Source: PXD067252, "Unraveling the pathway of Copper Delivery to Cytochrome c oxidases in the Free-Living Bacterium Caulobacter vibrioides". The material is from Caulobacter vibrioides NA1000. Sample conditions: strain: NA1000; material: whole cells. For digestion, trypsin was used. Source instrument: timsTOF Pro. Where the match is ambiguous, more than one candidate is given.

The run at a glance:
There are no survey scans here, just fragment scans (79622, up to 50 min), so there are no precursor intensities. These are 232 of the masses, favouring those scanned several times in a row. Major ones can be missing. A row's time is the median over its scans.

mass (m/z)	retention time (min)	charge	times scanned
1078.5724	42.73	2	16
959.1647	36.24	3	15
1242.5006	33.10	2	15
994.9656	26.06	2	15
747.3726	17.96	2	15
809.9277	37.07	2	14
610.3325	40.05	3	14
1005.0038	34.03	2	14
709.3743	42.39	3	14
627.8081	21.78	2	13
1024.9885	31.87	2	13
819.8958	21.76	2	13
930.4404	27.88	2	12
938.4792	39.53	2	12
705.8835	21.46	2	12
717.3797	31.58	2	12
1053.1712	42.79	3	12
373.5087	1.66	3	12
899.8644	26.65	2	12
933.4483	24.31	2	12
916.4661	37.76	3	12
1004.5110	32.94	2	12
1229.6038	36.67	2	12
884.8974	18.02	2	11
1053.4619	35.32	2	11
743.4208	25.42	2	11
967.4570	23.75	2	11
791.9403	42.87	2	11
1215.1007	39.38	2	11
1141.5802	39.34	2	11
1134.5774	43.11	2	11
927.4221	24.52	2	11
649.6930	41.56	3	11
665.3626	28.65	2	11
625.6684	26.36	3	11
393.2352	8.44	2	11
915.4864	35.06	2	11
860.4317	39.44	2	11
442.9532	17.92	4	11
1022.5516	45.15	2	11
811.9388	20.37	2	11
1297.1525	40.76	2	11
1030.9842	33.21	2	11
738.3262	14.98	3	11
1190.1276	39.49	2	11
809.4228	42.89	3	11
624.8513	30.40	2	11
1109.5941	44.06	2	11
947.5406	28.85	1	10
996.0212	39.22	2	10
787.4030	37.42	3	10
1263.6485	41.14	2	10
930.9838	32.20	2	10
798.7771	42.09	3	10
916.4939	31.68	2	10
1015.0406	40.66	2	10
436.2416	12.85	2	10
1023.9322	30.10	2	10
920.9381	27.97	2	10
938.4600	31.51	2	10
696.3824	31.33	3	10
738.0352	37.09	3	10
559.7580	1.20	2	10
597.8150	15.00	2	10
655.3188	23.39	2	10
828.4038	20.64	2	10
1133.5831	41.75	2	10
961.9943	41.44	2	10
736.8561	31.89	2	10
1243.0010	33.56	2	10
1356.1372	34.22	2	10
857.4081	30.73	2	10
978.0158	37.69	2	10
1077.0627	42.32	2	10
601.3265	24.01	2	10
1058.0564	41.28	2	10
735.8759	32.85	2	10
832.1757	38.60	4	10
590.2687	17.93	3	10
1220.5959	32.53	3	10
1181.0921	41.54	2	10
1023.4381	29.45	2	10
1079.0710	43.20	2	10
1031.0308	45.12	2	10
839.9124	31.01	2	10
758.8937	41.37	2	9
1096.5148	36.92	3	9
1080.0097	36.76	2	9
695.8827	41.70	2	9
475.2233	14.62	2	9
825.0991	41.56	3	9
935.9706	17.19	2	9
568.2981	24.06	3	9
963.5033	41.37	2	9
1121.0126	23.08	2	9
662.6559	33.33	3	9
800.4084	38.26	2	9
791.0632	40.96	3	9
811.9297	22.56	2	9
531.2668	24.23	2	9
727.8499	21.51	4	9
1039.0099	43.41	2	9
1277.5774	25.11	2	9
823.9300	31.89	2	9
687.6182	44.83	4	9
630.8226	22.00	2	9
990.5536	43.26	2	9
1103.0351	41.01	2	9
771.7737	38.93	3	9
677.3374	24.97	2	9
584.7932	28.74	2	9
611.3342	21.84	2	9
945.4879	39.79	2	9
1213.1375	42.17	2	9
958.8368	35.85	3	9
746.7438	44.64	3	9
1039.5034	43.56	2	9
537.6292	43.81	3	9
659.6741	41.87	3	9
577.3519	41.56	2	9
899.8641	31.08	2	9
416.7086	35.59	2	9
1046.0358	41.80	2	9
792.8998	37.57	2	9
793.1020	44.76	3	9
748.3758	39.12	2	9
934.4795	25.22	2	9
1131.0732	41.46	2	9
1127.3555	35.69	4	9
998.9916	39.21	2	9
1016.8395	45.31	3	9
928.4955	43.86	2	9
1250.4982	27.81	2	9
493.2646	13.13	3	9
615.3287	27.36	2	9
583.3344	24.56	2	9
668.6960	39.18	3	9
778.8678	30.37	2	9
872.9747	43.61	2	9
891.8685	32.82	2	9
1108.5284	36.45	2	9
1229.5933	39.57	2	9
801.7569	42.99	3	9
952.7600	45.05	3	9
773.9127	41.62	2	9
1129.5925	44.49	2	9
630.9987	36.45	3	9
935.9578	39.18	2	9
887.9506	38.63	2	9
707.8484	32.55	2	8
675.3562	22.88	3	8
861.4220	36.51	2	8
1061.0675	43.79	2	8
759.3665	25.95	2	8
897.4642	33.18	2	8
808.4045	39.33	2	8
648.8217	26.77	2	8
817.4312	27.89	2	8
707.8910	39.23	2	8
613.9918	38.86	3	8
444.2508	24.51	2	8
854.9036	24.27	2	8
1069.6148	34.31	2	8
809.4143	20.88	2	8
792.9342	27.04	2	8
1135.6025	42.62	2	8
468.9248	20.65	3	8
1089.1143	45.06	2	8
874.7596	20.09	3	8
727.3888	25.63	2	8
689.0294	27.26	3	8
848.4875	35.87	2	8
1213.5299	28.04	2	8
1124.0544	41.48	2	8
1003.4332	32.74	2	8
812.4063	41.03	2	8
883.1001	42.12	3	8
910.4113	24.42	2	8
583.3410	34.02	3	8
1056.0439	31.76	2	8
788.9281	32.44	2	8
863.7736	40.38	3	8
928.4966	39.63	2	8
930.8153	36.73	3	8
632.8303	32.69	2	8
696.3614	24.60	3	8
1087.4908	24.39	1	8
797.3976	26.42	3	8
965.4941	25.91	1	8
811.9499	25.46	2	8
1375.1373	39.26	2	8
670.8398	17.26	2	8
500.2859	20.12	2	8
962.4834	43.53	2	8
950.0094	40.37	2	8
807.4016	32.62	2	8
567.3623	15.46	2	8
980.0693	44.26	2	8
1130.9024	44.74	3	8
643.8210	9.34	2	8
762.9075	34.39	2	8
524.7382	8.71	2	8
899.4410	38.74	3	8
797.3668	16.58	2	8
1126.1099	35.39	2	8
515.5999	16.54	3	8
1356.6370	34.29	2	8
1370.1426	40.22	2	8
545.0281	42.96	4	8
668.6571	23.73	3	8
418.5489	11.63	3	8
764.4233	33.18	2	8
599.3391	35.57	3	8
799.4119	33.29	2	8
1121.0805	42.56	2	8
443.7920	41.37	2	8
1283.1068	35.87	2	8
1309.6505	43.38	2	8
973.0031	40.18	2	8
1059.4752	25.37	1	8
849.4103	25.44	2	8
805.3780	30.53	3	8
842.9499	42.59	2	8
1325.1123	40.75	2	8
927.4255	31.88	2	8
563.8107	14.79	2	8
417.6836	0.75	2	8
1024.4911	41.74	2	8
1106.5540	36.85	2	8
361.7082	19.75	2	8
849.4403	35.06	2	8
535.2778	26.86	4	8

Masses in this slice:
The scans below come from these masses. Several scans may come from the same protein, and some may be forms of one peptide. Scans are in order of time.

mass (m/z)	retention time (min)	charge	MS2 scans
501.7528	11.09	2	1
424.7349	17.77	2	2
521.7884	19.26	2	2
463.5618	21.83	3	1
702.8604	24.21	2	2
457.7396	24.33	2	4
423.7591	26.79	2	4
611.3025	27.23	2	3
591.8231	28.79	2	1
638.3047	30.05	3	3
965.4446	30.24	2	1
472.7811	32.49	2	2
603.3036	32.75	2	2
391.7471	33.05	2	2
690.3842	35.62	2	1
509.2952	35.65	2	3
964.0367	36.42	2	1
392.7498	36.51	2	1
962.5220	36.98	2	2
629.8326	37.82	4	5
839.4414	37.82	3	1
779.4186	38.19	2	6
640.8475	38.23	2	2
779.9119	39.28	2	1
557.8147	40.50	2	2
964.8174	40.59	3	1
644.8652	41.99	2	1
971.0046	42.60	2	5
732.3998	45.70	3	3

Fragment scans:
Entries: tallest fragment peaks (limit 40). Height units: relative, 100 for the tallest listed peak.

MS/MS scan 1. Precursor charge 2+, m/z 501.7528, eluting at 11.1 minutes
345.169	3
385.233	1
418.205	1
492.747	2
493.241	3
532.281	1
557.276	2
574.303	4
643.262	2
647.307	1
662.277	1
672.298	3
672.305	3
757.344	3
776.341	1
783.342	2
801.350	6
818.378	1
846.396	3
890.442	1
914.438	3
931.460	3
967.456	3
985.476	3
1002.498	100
Peak annotations:
m/z 345.17: y5 2+
m/z 492.75: precursor-H2O 2+
m/z 493.24: precursor-NH3 2+
m/z 557.28: y4-NH3
m/z 574.30: y4
m/z 672.31: y5-NH3
m/z 801.35: y6-NH3
m/z 818.38: y6
m/z 914.44: y7-NH3
m/z 931.46: y7
m/z 1002.50: precursor
Ranking:
- ALEDENRR (0.99)

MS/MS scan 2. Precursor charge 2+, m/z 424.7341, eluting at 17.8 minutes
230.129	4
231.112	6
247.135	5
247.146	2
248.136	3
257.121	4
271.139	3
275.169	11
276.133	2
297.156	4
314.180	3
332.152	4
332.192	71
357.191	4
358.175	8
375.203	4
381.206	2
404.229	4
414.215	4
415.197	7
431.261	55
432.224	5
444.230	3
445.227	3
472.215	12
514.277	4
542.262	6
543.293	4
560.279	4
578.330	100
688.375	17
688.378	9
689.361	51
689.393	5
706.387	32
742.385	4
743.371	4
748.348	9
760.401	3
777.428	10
Peak annotations:
m/z 247.15: FV internal
m/z 271.14: b3
m/z 275.17: y3
m/z 276.13: QF internal
m/z 314.18: y4-H2O
m/z 332.19: y4
m/z 375.20: QFV internal
m/z 431.26: y5
m/z 432.22: QFVG internal
m/z 578.33: y6
m/z 689.36: y7-NH3
m/z 706.39: y7
m/z 760.40: y8-NH3
m/z 777.43: y8
Ranking:
- AAQFVGGAK (0.99)

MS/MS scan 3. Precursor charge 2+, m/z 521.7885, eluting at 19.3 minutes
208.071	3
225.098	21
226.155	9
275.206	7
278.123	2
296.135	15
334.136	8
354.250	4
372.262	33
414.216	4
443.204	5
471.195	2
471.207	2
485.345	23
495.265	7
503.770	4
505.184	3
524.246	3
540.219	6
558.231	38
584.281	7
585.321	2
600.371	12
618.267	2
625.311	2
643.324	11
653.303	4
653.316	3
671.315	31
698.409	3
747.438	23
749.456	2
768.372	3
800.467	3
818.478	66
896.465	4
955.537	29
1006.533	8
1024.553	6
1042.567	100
Peak annotations:
m/z 225.10: b2
m/z 226.16: PK internal
m/z 275.21: y2
m/z 278.12: b3-H2O
m/z 296.14: b3
m/z 354.25: y3-H2O
m/z 372.26: y3
m/z 443.20: b4
m/z 485.35: y4
m/z 540.22: b5-H2O
m/z 558.23: b5
m/z 600.37: y5
m/z 643.32: a6
m/z 653.30: b6-H2O
m/z 671.32: b6
m/z 747.44: y6
m/z 768.37: b7
m/z 800.47: y7-H2O
m/z 818.48: y7
m/z 896.47: b8
m/z 955.54: y8
m/z 1042.57: precursor
Ranking:
- SHAFDLPKK (0.99)

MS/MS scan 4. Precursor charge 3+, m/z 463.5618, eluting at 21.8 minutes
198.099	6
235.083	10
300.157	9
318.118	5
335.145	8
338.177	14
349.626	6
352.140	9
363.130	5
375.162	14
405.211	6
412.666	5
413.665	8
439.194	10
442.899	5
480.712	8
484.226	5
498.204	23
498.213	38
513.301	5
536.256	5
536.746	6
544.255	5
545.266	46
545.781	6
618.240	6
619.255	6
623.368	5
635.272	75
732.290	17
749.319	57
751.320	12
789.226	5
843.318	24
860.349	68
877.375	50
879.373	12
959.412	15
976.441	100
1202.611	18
Peak annotations:
m/z 300.16: b3
m/z 375.16: y5 2+
m/z 439.19: y6 2+
m/z 498.21: y3
m/z 545.27: y8 2+
m/z 618.24: y4-NH3
m/z 635.27: y4
m/z 732.29: y5-NH3
m/z 749.32: y5
m/z 860.35: y6-NH3
m/z 877.38: y6
m/z 959.41: y7-NH3
m/z 976.44: y7
m/z 1202.61: y9
Ranking:
- GEILVQNHC[+57.0215]YR (0.99)

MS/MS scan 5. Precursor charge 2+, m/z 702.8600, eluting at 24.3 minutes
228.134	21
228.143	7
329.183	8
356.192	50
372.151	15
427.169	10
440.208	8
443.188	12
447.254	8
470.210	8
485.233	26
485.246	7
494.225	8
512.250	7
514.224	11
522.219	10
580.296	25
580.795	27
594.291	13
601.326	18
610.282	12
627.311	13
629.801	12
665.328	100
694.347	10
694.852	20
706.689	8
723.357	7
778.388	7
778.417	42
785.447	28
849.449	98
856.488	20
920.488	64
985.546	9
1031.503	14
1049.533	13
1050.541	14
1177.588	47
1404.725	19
Peak annotations:
m/z 228.13: b2
m/z 329.18: y4-NH3
m/z 356.19: b3
m/z 372.15: NQE internal
m/z 443.19: NQEA internal
m/z 447.25: y5
m/z 485.23: b4
m/z 580.30: y12-H2O 2+
m/z 580.80: y12-H2O 2+ M+1
m/z 594.29: y6
m/z 601.33: y7-CH4SO
m/z 610.28: b6-NH3
m/z 627.31: b6
m/z 665.33: y7
m/z 694.35: precursor-NH3 2+
m/z 778.42: y8
m/z 785.45: y9-CH4SO
m/z 849.45: y9
m/z 856.49: y10-CH4SO
m/z 920.49: y10
m/z 1049.53: y11
m/z 1050.54: y11 M+1
m/z 1177.59: y12
Ranking:
- LNQEAAIAM[+15.9949]TAGAK (0.99)

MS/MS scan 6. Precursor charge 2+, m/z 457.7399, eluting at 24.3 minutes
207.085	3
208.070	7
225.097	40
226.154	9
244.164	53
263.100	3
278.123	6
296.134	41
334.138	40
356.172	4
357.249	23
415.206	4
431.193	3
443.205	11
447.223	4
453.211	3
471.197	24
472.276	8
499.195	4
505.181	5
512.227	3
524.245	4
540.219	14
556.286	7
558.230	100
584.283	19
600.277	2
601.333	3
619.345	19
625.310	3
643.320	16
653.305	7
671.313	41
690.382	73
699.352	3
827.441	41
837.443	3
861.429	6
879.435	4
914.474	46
Compared with scan 3, the neutral mass is about 128.10 Da lighter. The peaks in common include scan 3's b2, b3, b4, b5 and b6. Shifted by that mass: scan 3's y3 to 244.16 (y2 here), y4 to 357.25 (y3 here), y5 to 472.28 (y4 here), y6 to 619.35 (y5 here), y7 to 690.38 (y6 here).
Peak annotations:
m/z 207.09: b2-H2O
m/z 225.10: b2
m/z 226.15: y2-H2O
m/z 244.16: y2
m/z 263.10: FD internal
m/z 278.12: b3-H2O
m/z 296.13: b3
m/z 334.14: AFD internal
m/z 356.17: HAF internal
m/z 357.25: y3
m/z 415.21: a4
m/z 443.21: b4
m/z 447.22: AFDL internal
m/z 471.20: HAFD internal
m/z 472.28: y4
m/z 540.22: b5-H2O
m/z 558.23: b5
m/z 601.33: y5-H2O
m/z 619.35: y5
m/z 643.32: a6
m/z 653.31: b6-H2O
m/z 671.31: b6
m/z 690.38: y6
m/z 827.44: y7
m/z 914.47: precursor
Ranking:
- SHAFDLPK (0.99)

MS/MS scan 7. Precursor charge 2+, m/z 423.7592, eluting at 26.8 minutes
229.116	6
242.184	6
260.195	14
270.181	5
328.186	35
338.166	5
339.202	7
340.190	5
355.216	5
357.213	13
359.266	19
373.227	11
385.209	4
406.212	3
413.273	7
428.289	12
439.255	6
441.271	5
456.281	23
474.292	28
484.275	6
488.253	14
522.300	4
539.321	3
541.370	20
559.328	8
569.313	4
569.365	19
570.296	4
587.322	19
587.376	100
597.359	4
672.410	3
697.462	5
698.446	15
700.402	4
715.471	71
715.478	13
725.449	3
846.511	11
Peak annotations:
m/z 229.12: LD internal
m/z 242.18: y2-H2O
m/z 260.20: y2
m/z 328.19: LDV internal
m/z 355.22: b3-H2O
m/z 357.21: KLD internal
m/z 359.27: y3
m/z 373.23: b3
m/z 441.27: LDVI internal
m/z 456.28: y4-H2O
m/z 474.29: y4
m/z 488.25: b4
m/z 559.33: a5
m/z 569.31: b5-H2O
m/z 569.37: y5-H2O
m/z 570.30: b5-NH3
m/z 587.32: b5
m/z 587.38: y5
m/z 672.41: a6
m/z 697.46: y6-H2O
m/z 698.45: y6-NH3
m/z 700.40: b6
m/z 715.47: y6
m/z 846.51: precursor
Ranking:
- MKLDVIK (0.99)

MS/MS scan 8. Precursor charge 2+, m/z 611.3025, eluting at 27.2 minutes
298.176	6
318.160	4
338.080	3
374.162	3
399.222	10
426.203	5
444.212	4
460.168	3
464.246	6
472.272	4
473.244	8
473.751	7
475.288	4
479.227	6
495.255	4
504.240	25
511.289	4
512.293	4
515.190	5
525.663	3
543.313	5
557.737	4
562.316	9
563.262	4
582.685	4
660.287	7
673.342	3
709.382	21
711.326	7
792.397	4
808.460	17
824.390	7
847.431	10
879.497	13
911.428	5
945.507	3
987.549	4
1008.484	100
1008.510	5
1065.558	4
Peak annotations:
m/z 298.18: PSL internal
m/z 399.22: PSLT internal
m/z 479.23: y4
m/z 511.29: b5
m/z 711.33: y6
m/z 824.39: y7
m/z 847.43: y8-CH4SO
m/z 911.43: y8
m/z 1008.48: y9
Ranking:
- NVPSLTMQGM[+15.9949]K (0.90)
- NVPSLTM[+15.9949]QGMK (0.10)
The peaks do not settle the modification site.

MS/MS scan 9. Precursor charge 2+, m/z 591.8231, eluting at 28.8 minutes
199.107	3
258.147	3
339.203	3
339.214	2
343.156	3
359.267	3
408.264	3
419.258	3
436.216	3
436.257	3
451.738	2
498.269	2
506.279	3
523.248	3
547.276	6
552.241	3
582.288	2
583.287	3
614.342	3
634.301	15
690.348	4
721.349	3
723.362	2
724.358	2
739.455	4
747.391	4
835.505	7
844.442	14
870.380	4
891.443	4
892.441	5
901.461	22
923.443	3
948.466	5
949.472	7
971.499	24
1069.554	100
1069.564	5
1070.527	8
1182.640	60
Peak annotations:
m/z 258.15: y2-H2O
m/z 339.20: b4
m/z 408.26: a5
m/z 436.26: b5
m/z 547.28: y5
m/z 634.30: y6
m/z 747.39: y7
m/z 844.44: y8
m/z 901.46: y9
m/z 1069.55: y11
m/z 1182.64: precursor
Ranking:
- IPAGPLSEAAEK (0.99)

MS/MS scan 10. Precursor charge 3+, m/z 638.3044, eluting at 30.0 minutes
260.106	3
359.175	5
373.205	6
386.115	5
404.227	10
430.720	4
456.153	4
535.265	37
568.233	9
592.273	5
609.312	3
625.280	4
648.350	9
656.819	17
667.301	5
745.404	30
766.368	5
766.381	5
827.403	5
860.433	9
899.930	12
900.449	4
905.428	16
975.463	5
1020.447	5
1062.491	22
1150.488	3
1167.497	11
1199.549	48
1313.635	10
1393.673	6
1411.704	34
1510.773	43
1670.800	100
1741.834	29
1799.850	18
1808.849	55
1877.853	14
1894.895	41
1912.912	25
Peak annotations:
m/z 260.11: C[+57.0215]V internal
m/z 359.18: C[+57.0215]VV internal
m/z 373.21: y6 2+
m/z 386.12: b4-NH3
m/z 404.23: y3
m/z 430.72: y7 2+
m/z 535.27: y4
m/z 648.35: y5
m/z 656.82: y11 2+
m/z 745.40: y6
m/z 860.43: y7
m/z 899.93: y16 2+
m/z 975.46: y8
m/z 1062.49: y9
m/z 1150.49: b11-H2O
m/z 1199.55: y10
m/z 1411.70: y12
m/z 1510.77: y13
m/z 1670.80: y14
m/z 1741.83: y15
m/z 1912.91: precursor
Ranking:
- NGAC[+57.0215]VVIHSDDPIMTQR (0.99)

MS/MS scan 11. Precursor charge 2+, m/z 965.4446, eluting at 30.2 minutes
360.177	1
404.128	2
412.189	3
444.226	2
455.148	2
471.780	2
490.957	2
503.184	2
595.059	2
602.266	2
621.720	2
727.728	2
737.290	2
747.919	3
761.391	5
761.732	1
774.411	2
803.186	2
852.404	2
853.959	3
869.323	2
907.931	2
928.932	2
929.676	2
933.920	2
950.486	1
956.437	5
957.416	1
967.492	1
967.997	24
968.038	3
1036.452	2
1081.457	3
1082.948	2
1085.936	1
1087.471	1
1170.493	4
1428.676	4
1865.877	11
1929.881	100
Peak annotations:
m/z 404.13: b4
m/z 503.18: b5
m/z 602.27: b6
m/z 761.39: y6
m/z 852.40: b8
m/z 907.93: y16 2+
m/z 956.44: precursor-H2O 2+
m/z 1036.45: b10-H2O
m/z 1929.88: precursor
Ranking:
- N[+0.9840]GAC[+57.0215]VVIHSDDPIM[+15.9949]TQR (0.70)

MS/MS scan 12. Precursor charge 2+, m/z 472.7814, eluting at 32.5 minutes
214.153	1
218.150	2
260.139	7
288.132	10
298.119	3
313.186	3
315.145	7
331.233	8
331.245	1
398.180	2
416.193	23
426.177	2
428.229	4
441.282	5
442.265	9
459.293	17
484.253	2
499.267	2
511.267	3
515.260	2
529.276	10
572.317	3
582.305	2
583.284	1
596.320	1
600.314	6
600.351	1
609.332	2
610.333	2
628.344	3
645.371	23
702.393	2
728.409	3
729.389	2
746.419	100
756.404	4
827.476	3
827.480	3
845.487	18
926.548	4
Peak annotations:
m/z 218.15: y2
m/z 260.14: TW-CO internal
m/z 288.13: TW internal
m/z 313.19: QLA internal
m/z 315.15: WQ internal
m/z 331.23: y3
m/z 398.18: TWQ-H2O internal
m/z 416.19: TWQ internal
m/z 428.23: WQL internal
m/z 441.28: y4-H2O
m/z 442.27: y4-NH3
m/z 459.29: y4
m/z 499.27: WQLA internal
m/z 515.26: VTWQ internal
m/z 529.28: TWQL internal
m/z 596.32: b5-H2O
m/z 628.34: y5-NH3
m/z 645.37: y5
m/z 728.41: y6-H2O
m/z 729.39: y6-NH3
m/z 746.42: y6
m/z 827.48: y7-H2O
m/z 845.49: y7
Ranking:
- VVTWQLAK (0.99)

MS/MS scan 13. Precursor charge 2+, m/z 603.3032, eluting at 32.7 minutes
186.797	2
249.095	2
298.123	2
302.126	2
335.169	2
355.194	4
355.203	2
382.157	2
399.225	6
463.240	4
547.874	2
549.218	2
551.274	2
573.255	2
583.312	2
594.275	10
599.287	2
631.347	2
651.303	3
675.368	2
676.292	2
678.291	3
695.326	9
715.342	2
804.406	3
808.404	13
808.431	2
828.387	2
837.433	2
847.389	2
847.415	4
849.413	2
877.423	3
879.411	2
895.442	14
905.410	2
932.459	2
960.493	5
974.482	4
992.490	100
Against scan 8, this peptide measures about 16.00 Da lighter. Moved by the same mass: scan 8's y4 to 463.24, y6 to 695.33, y7 to 808.40, y8 to 895.44, y9 to 992.49.
Peak annotations:
m/z 335.17: y3
m/z 399.23: PSLT internal
m/z 463.24: y4
m/z 594.28: y5
m/z 678.29: y6-NH3
m/z 695.33: y6
m/z 808.40: y7
m/z 877.42: y8-H2O
m/z 895.44: y8
m/z 974.48: y9-H2O
m/z 992.49: y9
Ranking:
- NVPSLTMQGMK (0.99)

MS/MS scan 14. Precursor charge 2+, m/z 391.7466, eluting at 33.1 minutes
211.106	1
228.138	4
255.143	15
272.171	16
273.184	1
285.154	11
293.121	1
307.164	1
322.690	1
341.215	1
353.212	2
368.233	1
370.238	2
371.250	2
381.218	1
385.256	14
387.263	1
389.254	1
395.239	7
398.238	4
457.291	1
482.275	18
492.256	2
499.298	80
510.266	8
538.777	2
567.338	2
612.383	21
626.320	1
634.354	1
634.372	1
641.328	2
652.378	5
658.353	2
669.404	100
Peak annotations:
m/z 255.14: y2-NH3
m/z 272.17: y2
m/z 285.15: GIN internal
m/z 341.22: INI internal
m/z 368.23: y3-NH3
m/z 385.26: y3
m/z 398.24: b4
m/z 482.28: y4-NH3
m/z 499.30: y4
m/z 612.38: y5
m/z 652.38: y6-NH3
m/z 669.40: y6
Ranking:
- LGINIPR (0.99)

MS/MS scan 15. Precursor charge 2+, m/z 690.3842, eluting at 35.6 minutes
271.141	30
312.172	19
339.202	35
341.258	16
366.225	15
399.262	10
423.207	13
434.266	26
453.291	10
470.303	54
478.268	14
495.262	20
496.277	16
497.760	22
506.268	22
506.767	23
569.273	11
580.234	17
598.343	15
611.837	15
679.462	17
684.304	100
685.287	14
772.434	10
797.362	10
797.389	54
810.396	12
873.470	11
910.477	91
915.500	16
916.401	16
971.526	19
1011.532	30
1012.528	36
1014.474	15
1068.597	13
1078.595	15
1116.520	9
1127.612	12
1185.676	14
Peak annotations:
m/z 312.17: y2
m/z 399.26: LALT internal
m/z 423.21: y3-NH3
m/z 470.30: b5
m/z 497.76: y8-NH3 2+
m/z 506.27: y8 2+
m/z 506.77: y8 2+ M+1
m/z 569.27: y4
m/z 684.30: y5
m/z 797.39: y6
m/z 910.48: y7
m/z 1011.53: y8
m/z 1012.53: y8 M+1
m/z 1068.60: b10
Ranking:
- ALALTIIDEQHR (0.99)

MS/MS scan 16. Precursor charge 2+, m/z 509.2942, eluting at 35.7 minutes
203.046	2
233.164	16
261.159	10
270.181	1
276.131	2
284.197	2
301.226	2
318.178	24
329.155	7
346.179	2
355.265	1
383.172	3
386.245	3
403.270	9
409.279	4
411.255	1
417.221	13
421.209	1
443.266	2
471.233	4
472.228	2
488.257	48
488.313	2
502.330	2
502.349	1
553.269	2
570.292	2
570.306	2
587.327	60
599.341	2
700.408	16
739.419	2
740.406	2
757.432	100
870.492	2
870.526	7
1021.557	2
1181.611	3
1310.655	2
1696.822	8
Peak annotations:
m/z 233.16: a2
m/z 261.16: b2
m/z 270.18: GLV internal
m/z 284.20: LGL internal
m/z 318.18: b3
m/z 329.16: y3-NH3
m/z 346.18: y3
m/z 417.22: y4
m/z 471.23: y5-NH3
m/z 488.26: y5
m/z 570.31: y6-NH3
m/z 587.33: y6
m/z 700.41: y7
m/z 740.41: y8-NH3
m/z 757.43: y8
m/z 870.53: y9
Ranking:
- FLGLVAANGR (0.99)

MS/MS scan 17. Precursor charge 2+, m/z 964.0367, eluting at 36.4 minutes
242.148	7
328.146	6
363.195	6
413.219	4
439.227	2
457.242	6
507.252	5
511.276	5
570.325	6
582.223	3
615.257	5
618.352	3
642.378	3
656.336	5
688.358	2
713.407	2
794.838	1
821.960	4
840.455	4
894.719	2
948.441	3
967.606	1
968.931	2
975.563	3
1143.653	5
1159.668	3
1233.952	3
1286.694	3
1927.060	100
Peak annotations:
m/z 363.20: y3
m/z 439.23: b5-H2O
m/z 457.24: b5
m/z 570.33: b6
m/z 688.36: y6
m/z 821.96: y16 2+
m/z 840.46: b9
m/z 1286.69: y12
m/z 1927.06: precursor
Ranking:
- GVQTALAQALGKTPEVSTR (0.90)

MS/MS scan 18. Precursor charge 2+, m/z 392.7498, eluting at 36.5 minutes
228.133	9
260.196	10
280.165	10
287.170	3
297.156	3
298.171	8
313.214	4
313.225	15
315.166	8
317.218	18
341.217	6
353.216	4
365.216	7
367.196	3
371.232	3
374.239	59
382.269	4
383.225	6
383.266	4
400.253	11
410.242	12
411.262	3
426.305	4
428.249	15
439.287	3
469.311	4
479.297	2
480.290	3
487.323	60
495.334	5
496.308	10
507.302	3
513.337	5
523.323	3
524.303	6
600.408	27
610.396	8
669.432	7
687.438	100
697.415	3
Peak annotations:
m/z 228.13: LGG internal
m/z 260.20: y2
m/z 280.17: b3-H2O
m/z 317.22: y3
m/z 341.22: LLGG internal
m/z 374.24: y4
m/z 383.27: a4
m/z 411.26: b4
m/z 487.32: y5
m/z 600.41: y6
m/z 669.43: y7-H2O
m/z 687.44: y7
Ranking:
- PSLLGGLK (0.99)

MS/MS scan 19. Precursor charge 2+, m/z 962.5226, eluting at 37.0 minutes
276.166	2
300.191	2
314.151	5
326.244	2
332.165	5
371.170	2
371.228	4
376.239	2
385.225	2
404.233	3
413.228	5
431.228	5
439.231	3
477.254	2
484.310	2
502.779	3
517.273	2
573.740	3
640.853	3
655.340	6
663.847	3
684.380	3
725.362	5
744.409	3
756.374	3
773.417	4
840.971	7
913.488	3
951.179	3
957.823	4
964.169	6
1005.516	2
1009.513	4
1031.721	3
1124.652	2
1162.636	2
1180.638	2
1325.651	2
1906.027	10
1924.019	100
Peak annotations:
m/z 276.17: y2
m/z 314.15: b3-H2O
m/z 332.17: b3
m/z 413.23: b4-H2O
m/z 431.23: b4
m/z 655.34: y12 2+
m/z 684.38: y6
m/z 744.41: b7
m/z 913.49: y8
m/z 1162.64: y11-H2O
m/z 1180.64: y11
m/z 1924.02: precursor
Ranking:
- LMSVLAEGPLTQHTAVTR (0.90)

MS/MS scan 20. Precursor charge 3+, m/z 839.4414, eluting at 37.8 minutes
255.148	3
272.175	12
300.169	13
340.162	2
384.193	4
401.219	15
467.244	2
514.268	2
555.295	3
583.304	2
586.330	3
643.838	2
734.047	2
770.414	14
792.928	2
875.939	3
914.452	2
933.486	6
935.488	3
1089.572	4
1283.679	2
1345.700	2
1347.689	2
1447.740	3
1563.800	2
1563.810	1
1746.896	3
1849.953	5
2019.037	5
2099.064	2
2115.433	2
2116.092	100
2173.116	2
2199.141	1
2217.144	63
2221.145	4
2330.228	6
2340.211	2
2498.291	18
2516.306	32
Peak annotations:
m/z 272.18: a2
m/z 300.17: b2
m/z 401.22: b3
m/z 467.24: y9 2+
m/z 555.30: b5
m/z 586.33: y6
m/z 770.41: y8
m/z 933.49: y9
m/z 935.49: b9-H2O
m/z 1089.57: y11
m/z 1563.80: y15
m/z 1746.90: b16
m/z 2019.04: y20
m/z 2099.06: y21-NH3
m/z 2116.09: y21
m/z 2199.14: y22-H2O
m/z 2217.14: y22
m/z 2330.23: y23
m/z 2516.31: precursor
Ranking:
- WITPGIVDAHSHLGVYPSPGVSAR (0.90)

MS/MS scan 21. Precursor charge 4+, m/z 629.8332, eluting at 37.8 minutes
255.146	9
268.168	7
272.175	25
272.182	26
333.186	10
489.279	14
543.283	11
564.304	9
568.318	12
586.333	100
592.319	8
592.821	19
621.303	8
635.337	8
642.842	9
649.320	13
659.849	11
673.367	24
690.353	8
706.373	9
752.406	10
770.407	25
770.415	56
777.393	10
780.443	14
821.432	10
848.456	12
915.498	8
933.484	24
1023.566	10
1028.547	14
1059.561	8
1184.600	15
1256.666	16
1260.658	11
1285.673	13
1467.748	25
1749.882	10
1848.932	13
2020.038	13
Same neutral mass as scan 20, at another charge and at about the same time. The peaks in common include scan 20's y6, y8 and y9.
Peak annotations:
m/z 268.17: PGI internal
m/z 272.18: a2
m/z 333.19: y3
m/z 489.28: y5
m/z 568.32: y6-H2O
m/z 586.33: y6
m/z 592.82: y12-H2O 2+
m/z 673.37: y7
m/z 752.41: y8-H2O
m/z 770.42: y8
m/z 933.48: y9
m/z 1749.88: y17
m/z 1848.93: y18
Ranking:
- WITPGIVDAHSHLGVYPSPGVSAR (0.90)

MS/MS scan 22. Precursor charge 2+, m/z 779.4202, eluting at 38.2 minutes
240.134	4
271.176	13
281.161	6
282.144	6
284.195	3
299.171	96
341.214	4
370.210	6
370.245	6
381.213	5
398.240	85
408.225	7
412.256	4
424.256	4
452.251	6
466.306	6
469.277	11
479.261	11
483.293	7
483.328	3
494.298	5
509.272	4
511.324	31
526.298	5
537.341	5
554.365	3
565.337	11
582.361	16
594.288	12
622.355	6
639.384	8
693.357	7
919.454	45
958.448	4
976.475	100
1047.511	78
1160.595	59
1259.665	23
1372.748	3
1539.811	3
Peak annotations:
m/z 271.18: a3
m/z 281.16: b3-H2O
m/z 282.14: b3-NH3
m/z 284.20: ALV internal
m/z 299.17: b3
m/z 370.25: a4
m/z 381.21: b4-NH3
m/z 398.24: b4
m/z 408.23: y3
m/z 479.26: y4
m/z 483.33: a5
m/z 494.30: b5-NH3
m/z 511.32: b5
m/z 554.37: a6
m/z 565.34: b6-NH3
m/z 582.36: b6
m/z 594.29: y5
m/z 622.36: b7-NH3
m/z 639.38: b7
m/z 693.36: y6
m/z 919.45: y8
m/z 976.48: y9
m/z 1047.51: y10
m/z 1160.60: y11
m/z 1259.67: y12
m/z 1372.75: y13
Ranking:
- NALVIAGPEVDANFK (0.99)

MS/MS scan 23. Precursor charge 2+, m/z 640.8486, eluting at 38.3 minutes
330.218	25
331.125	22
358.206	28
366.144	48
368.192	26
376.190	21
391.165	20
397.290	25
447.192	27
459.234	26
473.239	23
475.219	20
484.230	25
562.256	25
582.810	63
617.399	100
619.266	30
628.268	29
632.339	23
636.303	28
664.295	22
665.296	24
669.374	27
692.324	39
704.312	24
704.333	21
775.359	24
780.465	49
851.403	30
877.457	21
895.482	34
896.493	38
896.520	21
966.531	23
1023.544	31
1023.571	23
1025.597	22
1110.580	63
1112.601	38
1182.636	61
Peak annotations:
m/z 331.13: SGAD internal
m/z 368.19: b5-H2O
m/z 582.81: y11-NH3 2+
m/z 617.40: y5
m/z 632.34: precursor-NH3 2+
m/z 664.30: b7
m/z 780.47: y6
m/z 895.48: y7
m/z 896.49: y7 M+1
m/z 966.53: y8
m/z 1023.54: y9
m/z 1110.58: y10
Ranking:
- VASGADYPIFLK (0.99)

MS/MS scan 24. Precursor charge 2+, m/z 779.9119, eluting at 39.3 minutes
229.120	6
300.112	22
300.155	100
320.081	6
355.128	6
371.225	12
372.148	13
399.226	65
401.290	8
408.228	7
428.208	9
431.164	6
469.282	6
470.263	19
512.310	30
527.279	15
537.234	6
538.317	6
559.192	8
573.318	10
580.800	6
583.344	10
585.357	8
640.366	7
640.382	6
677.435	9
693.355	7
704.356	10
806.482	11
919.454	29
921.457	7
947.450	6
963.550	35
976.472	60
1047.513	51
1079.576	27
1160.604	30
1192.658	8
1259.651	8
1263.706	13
Relative to scan 22, this peptide measures about 0.98 Da heavier. Shared peaks include that scan's y3, y6, y8, y9, y10, y11 and y12. Moved by the same mass: that scan's b3 to 300.16, b4 to 399.23, b5 to 512.31, b6 to 583.34, b7 to 640.37.
Peak annotations:
m/z 229.12: EV internal
m/z 300.16: b3
m/z 399.23: b4
m/z 408.23: y3
m/z 512.31: b5
m/z 580.80: y11 2+
m/z 583.34: b6
m/z 640.37: b7
m/z 693.36: y6
m/z 919.45: y8
m/z 976.47: y9
m/z 1047.51: y10
m/z 1160.60: y11
m/z 1259.65: y12
Ranking:
- N[+0.9840]ALVIAGPEVDANFK (0.95)

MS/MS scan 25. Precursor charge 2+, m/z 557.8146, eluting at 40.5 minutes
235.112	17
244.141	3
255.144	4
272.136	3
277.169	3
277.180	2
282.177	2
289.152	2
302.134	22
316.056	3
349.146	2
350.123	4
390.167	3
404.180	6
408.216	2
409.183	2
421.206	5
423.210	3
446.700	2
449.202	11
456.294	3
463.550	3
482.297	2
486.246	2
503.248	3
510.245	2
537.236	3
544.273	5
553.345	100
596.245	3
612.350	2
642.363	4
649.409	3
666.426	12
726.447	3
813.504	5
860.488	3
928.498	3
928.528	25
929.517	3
Peak annotations:
m/z 255.14: y2-NH3
m/z 277.18: y5 2+
m/z 302.13: b3
m/z 421.21: a4
m/z 449.20: b4
m/z 456.29: y4
m/z 544.27: b5-H2O
m/z 553.35: y5
m/z 649.41: y6-NH3
m/z 666.43: y6
m/z 813.50: y7
m/z 928.53: y8
Ranking:
- SVDFIPALPR (0.99)

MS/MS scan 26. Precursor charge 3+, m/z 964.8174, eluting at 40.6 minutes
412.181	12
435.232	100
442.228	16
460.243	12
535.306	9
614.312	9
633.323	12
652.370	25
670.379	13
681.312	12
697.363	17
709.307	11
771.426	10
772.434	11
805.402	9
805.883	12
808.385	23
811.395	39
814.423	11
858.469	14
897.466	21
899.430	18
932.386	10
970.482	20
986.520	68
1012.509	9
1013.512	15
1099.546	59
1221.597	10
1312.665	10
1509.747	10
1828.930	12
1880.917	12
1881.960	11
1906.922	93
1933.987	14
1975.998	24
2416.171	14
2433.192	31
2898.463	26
Peak annotations:
m/z 412.18: PEAN internal
m/z 435.23: y3
m/z 442.23: b5-H2O
m/z 460.24: b5
m/z 652.37: b7-H2O
m/z 670.38: b7
m/z 697.36: y5
m/z 771.43: b8
m/z 805.40: y14 2+
m/z 858.47: b9
m/z 897.47: b10-H2O
m/z 899.43: y7
m/z 986.52: b11
m/z 1012.51: y8
m/z 1099.55: y9
m/z 1312.67: y11
m/z 1509.75: b16
m/z 1880.92: b20
m/z 1906.92: y17
m/z 1976.00: b21-H2O
m/z 2416.17: y23-NH3
m/z 2433.19: y23
Ranking:
- TATVSPITSGAPEAPEANVSLSDYVPYR (0.90)

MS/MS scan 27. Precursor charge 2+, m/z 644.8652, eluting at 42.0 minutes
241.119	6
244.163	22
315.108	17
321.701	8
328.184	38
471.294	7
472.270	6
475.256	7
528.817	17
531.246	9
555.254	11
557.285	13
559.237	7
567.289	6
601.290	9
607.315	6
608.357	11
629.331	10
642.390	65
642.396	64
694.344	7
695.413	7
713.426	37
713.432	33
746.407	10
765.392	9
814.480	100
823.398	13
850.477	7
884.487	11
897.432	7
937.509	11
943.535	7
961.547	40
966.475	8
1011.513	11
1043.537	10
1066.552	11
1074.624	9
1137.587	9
Peak annotations:
m/z 321.70: y6 2+
m/z 328.18: b3
m/z 472.27: y9-H2O 2+
m/z 475.26: b4
m/z 528.82: y10-H2O 2+
m/z 629.33: b6-H2O
m/z 642.40: y6
m/z 695.41: y7-H2O
m/z 713.43: y7
m/z 814.48: y8
m/z 943.54: y9-H2O
m/z 961.55: y9
m/z 1074.62: y10
Ranking:
- DVLFTAPSGLIR (0.90)

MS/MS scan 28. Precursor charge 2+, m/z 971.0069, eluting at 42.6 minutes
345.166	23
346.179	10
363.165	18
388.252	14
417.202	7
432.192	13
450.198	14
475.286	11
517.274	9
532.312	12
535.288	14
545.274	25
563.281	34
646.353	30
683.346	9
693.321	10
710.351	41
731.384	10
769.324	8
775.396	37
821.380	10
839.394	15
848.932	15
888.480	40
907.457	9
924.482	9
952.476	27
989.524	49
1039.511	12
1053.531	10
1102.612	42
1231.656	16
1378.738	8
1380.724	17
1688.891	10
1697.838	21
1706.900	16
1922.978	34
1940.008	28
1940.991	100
Peak annotations:
m/z 363.17: b3
m/z 388.25: y3
m/z 432.19: b4-H2O
m/z 450.20: b4
m/z 475.29: y4
m/z 532.31: y5
m/z 535.29: a5
m/z 545.27: b5-H2O
m/z 563.28: b5
m/z 646.35: y6
m/z 693.32: b6-NH3
m/z 710.35: b6
m/z 775.40: y7
m/z 821.38: b7-H2O
m/z 839.39: b7
m/z 888.48: y8
m/z 924.48: a8
m/z 952.48: b8
m/z 989.52: y9
m/z 1053.53: b9
m/z 1102.61: y10
m/z 1231.66: y11
m/z 1378.74: y12
m/z 1688.89: y15-H2O
m/z 1706.90: y15
m/z 1940.99: precursor
Ranking:
- YAQSLFELTIENGSLQK (0.99)

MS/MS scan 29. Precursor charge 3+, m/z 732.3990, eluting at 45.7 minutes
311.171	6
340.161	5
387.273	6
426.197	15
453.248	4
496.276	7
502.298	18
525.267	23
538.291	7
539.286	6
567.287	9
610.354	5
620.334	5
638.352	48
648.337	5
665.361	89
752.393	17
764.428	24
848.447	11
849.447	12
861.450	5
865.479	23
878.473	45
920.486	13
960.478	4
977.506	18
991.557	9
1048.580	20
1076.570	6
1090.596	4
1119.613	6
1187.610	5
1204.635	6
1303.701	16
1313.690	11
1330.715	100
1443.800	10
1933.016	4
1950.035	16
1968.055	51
Peak annotations:
m/z 311.17: PNV internal
m/z 340.16: PNAG internal
m/z 387.27: y3
m/z 426.20: PNVD internal
m/z 453.25: PNAGL internal
m/z 496.28: y8 2+
m/z 502.30: y4
m/z 525.27: PNVDV internal
m/z 538.29: b5
m/z 567.29: PNAGLN internal
m/z 638.35: PNVDVL internal
m/z 648.34: y5-NH3
m/z 665.36: y5
m/z 752.39: b7
m/z 764.43: y6
m/z 848.45: b8-NH3
m/z 849.45: b8-NH3 M+1
m/z 861.45: y7-NH3
m/z 865.48: b8
m/z 878.47: y7
m/z 991.56: y8
m/z 1048.58: y9
m/z 1076.57: b10
m/z 1119.61: y10
m/z 1187.61: b12-NH3
m/z 1204.64: b12
m/z 1313.69: y12-NH3
m/z 1330.72: y12
m/z 1443.80: y13
m/z 1950.04: y18-H2O
m/z 1968.06: y18
Ranking:
- NIPNVDVLPNAGLNVYDVLR (0.99)

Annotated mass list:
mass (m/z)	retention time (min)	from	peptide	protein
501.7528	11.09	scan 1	ALEDENRR	Transposase (A0A0H3CAT5)
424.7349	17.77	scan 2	AAQFVGGAK	rplD
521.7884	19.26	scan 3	SHAFDLPKK	rplD
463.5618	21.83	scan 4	GEILVQNHC[+57.0215]YR	Imidazolonepropionase related amidohydrolase (A0A0H3C824)
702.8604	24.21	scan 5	LNQEAAIAM[+15.9949]TAGAK	Imidazolonepropionase related amidohydrolase (A0A0H3C824)
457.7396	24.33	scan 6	SHAFDLPK	rplD
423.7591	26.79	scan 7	MKLDVIK	rplD
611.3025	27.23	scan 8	NVPSLTMQGM[+15.9949]K (site uncertain)	Imidazolonepropionase related amidohydrolase (A0A0H3C824)
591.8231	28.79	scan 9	IPAGPLSEAAEK	recG
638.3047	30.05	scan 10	NGAC[+57.0215]VVIHSDDPIMTQR	Imidazolonepropionase related amidohydrolase (A0A0H3C824)
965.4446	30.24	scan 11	N[+0.9840]GAC[+57.0215]VVIHSDDPIM[+15.9949]TQR (uncertain)	Imidazolonepropionase related amidohydrolase (A0A0H3C824), if the peptide is right
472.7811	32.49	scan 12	VVTWQLAK	rplD
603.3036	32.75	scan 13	NVPSLTMQGMK	Imidazolonepropionase related amidohydrolase (A0A0H3C824)
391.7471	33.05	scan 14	LGINIPR	Imidazolonepropionase related amidohydrolase (A0A0H3C824)
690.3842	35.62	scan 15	ALALTIIDEQHR	recG
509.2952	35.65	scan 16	FLGLVAANGR	atpH
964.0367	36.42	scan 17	GVQTALAQALGKTPEVSTR	atpH
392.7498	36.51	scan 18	PSLLGGLK	atpH
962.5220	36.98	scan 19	LMSVLAEGPLTQHTAVTR	MarR-family transcriptional regulator (A0A0H3C9E7)
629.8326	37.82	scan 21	WITPGIVDAHSHLGVYPSPGVSAR	Imidazolonepropionase related amidohydrolase (A0A0H3C824)
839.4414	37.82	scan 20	WITPGIVDAHSHLGVYPSPGVSAR	Imidazolonepropionase related amidohydrolase (A0A0H3C824)
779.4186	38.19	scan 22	NALVIAGPEVDANFK	rplD
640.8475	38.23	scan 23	VASGADYPIFLK	Dihydroorotate dehydrogenase (quinone) (A0A0H3C744)
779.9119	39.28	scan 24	N[+0.9840]ALVIAGPEVDANFK	rplD
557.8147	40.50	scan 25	SVDFIPALPR	3-methylmercaptopropionyl-CoA ligase (A0A0H3C6Y6)
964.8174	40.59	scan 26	TATVSPITSGAPEAPEANVSLSDYVPYR	MarR-family transcriptional regulator (A0A0H3C9E7)
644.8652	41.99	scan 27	DVLFTAPSGLIR	recG
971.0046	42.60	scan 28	YAQSLFELTIENGSLQK	atpH
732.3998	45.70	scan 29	NIPNVDVLPNAGLNVYDVLR	rplD

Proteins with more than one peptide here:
- Scans 2, 3, 6, 7, 12, 22, 24 and 29: 7 peptides of Large ribosomal subunit protein uL4 (rplD, B8H4D5). These scans cover residues 1-7, 36-43, 80-88, 96-104, 150-164 and 169-188 of its 212 residues.
- Scans 4, 5, 8, 10, 13, 14, 20 and 21: 6 peptides of Imidazolonepropionase related amidohydrolase (CCNA_02050, A0A0H3C824). These scans cover residues 121-144, 201-211, 293-303 and 371-408 of its 489 residues. Scan 11 may belong here too.
- Scans 9, 15 and 27: 3 peptides of ATP-dependent DNA helicase recG (recG, A0A0H3C9J8). These scans cover residues 37-48, 250-261 and 388-399 of its 698 residues.
- Scans 16, 17, 18 and 28: 4 peptides of ATP synthase subunit delta (atpH, B8H5I3). These scans cover residues 14-30, 82-91, 130-148 and 151-158 of its 184 residues.
- Scans 19 and 26: 2 peptides of MarR-family transcriptional regulator (CCNA_02270, A0A0H3C9E7). These scans cover residues 2-29 and 58-75 of its 169 residues.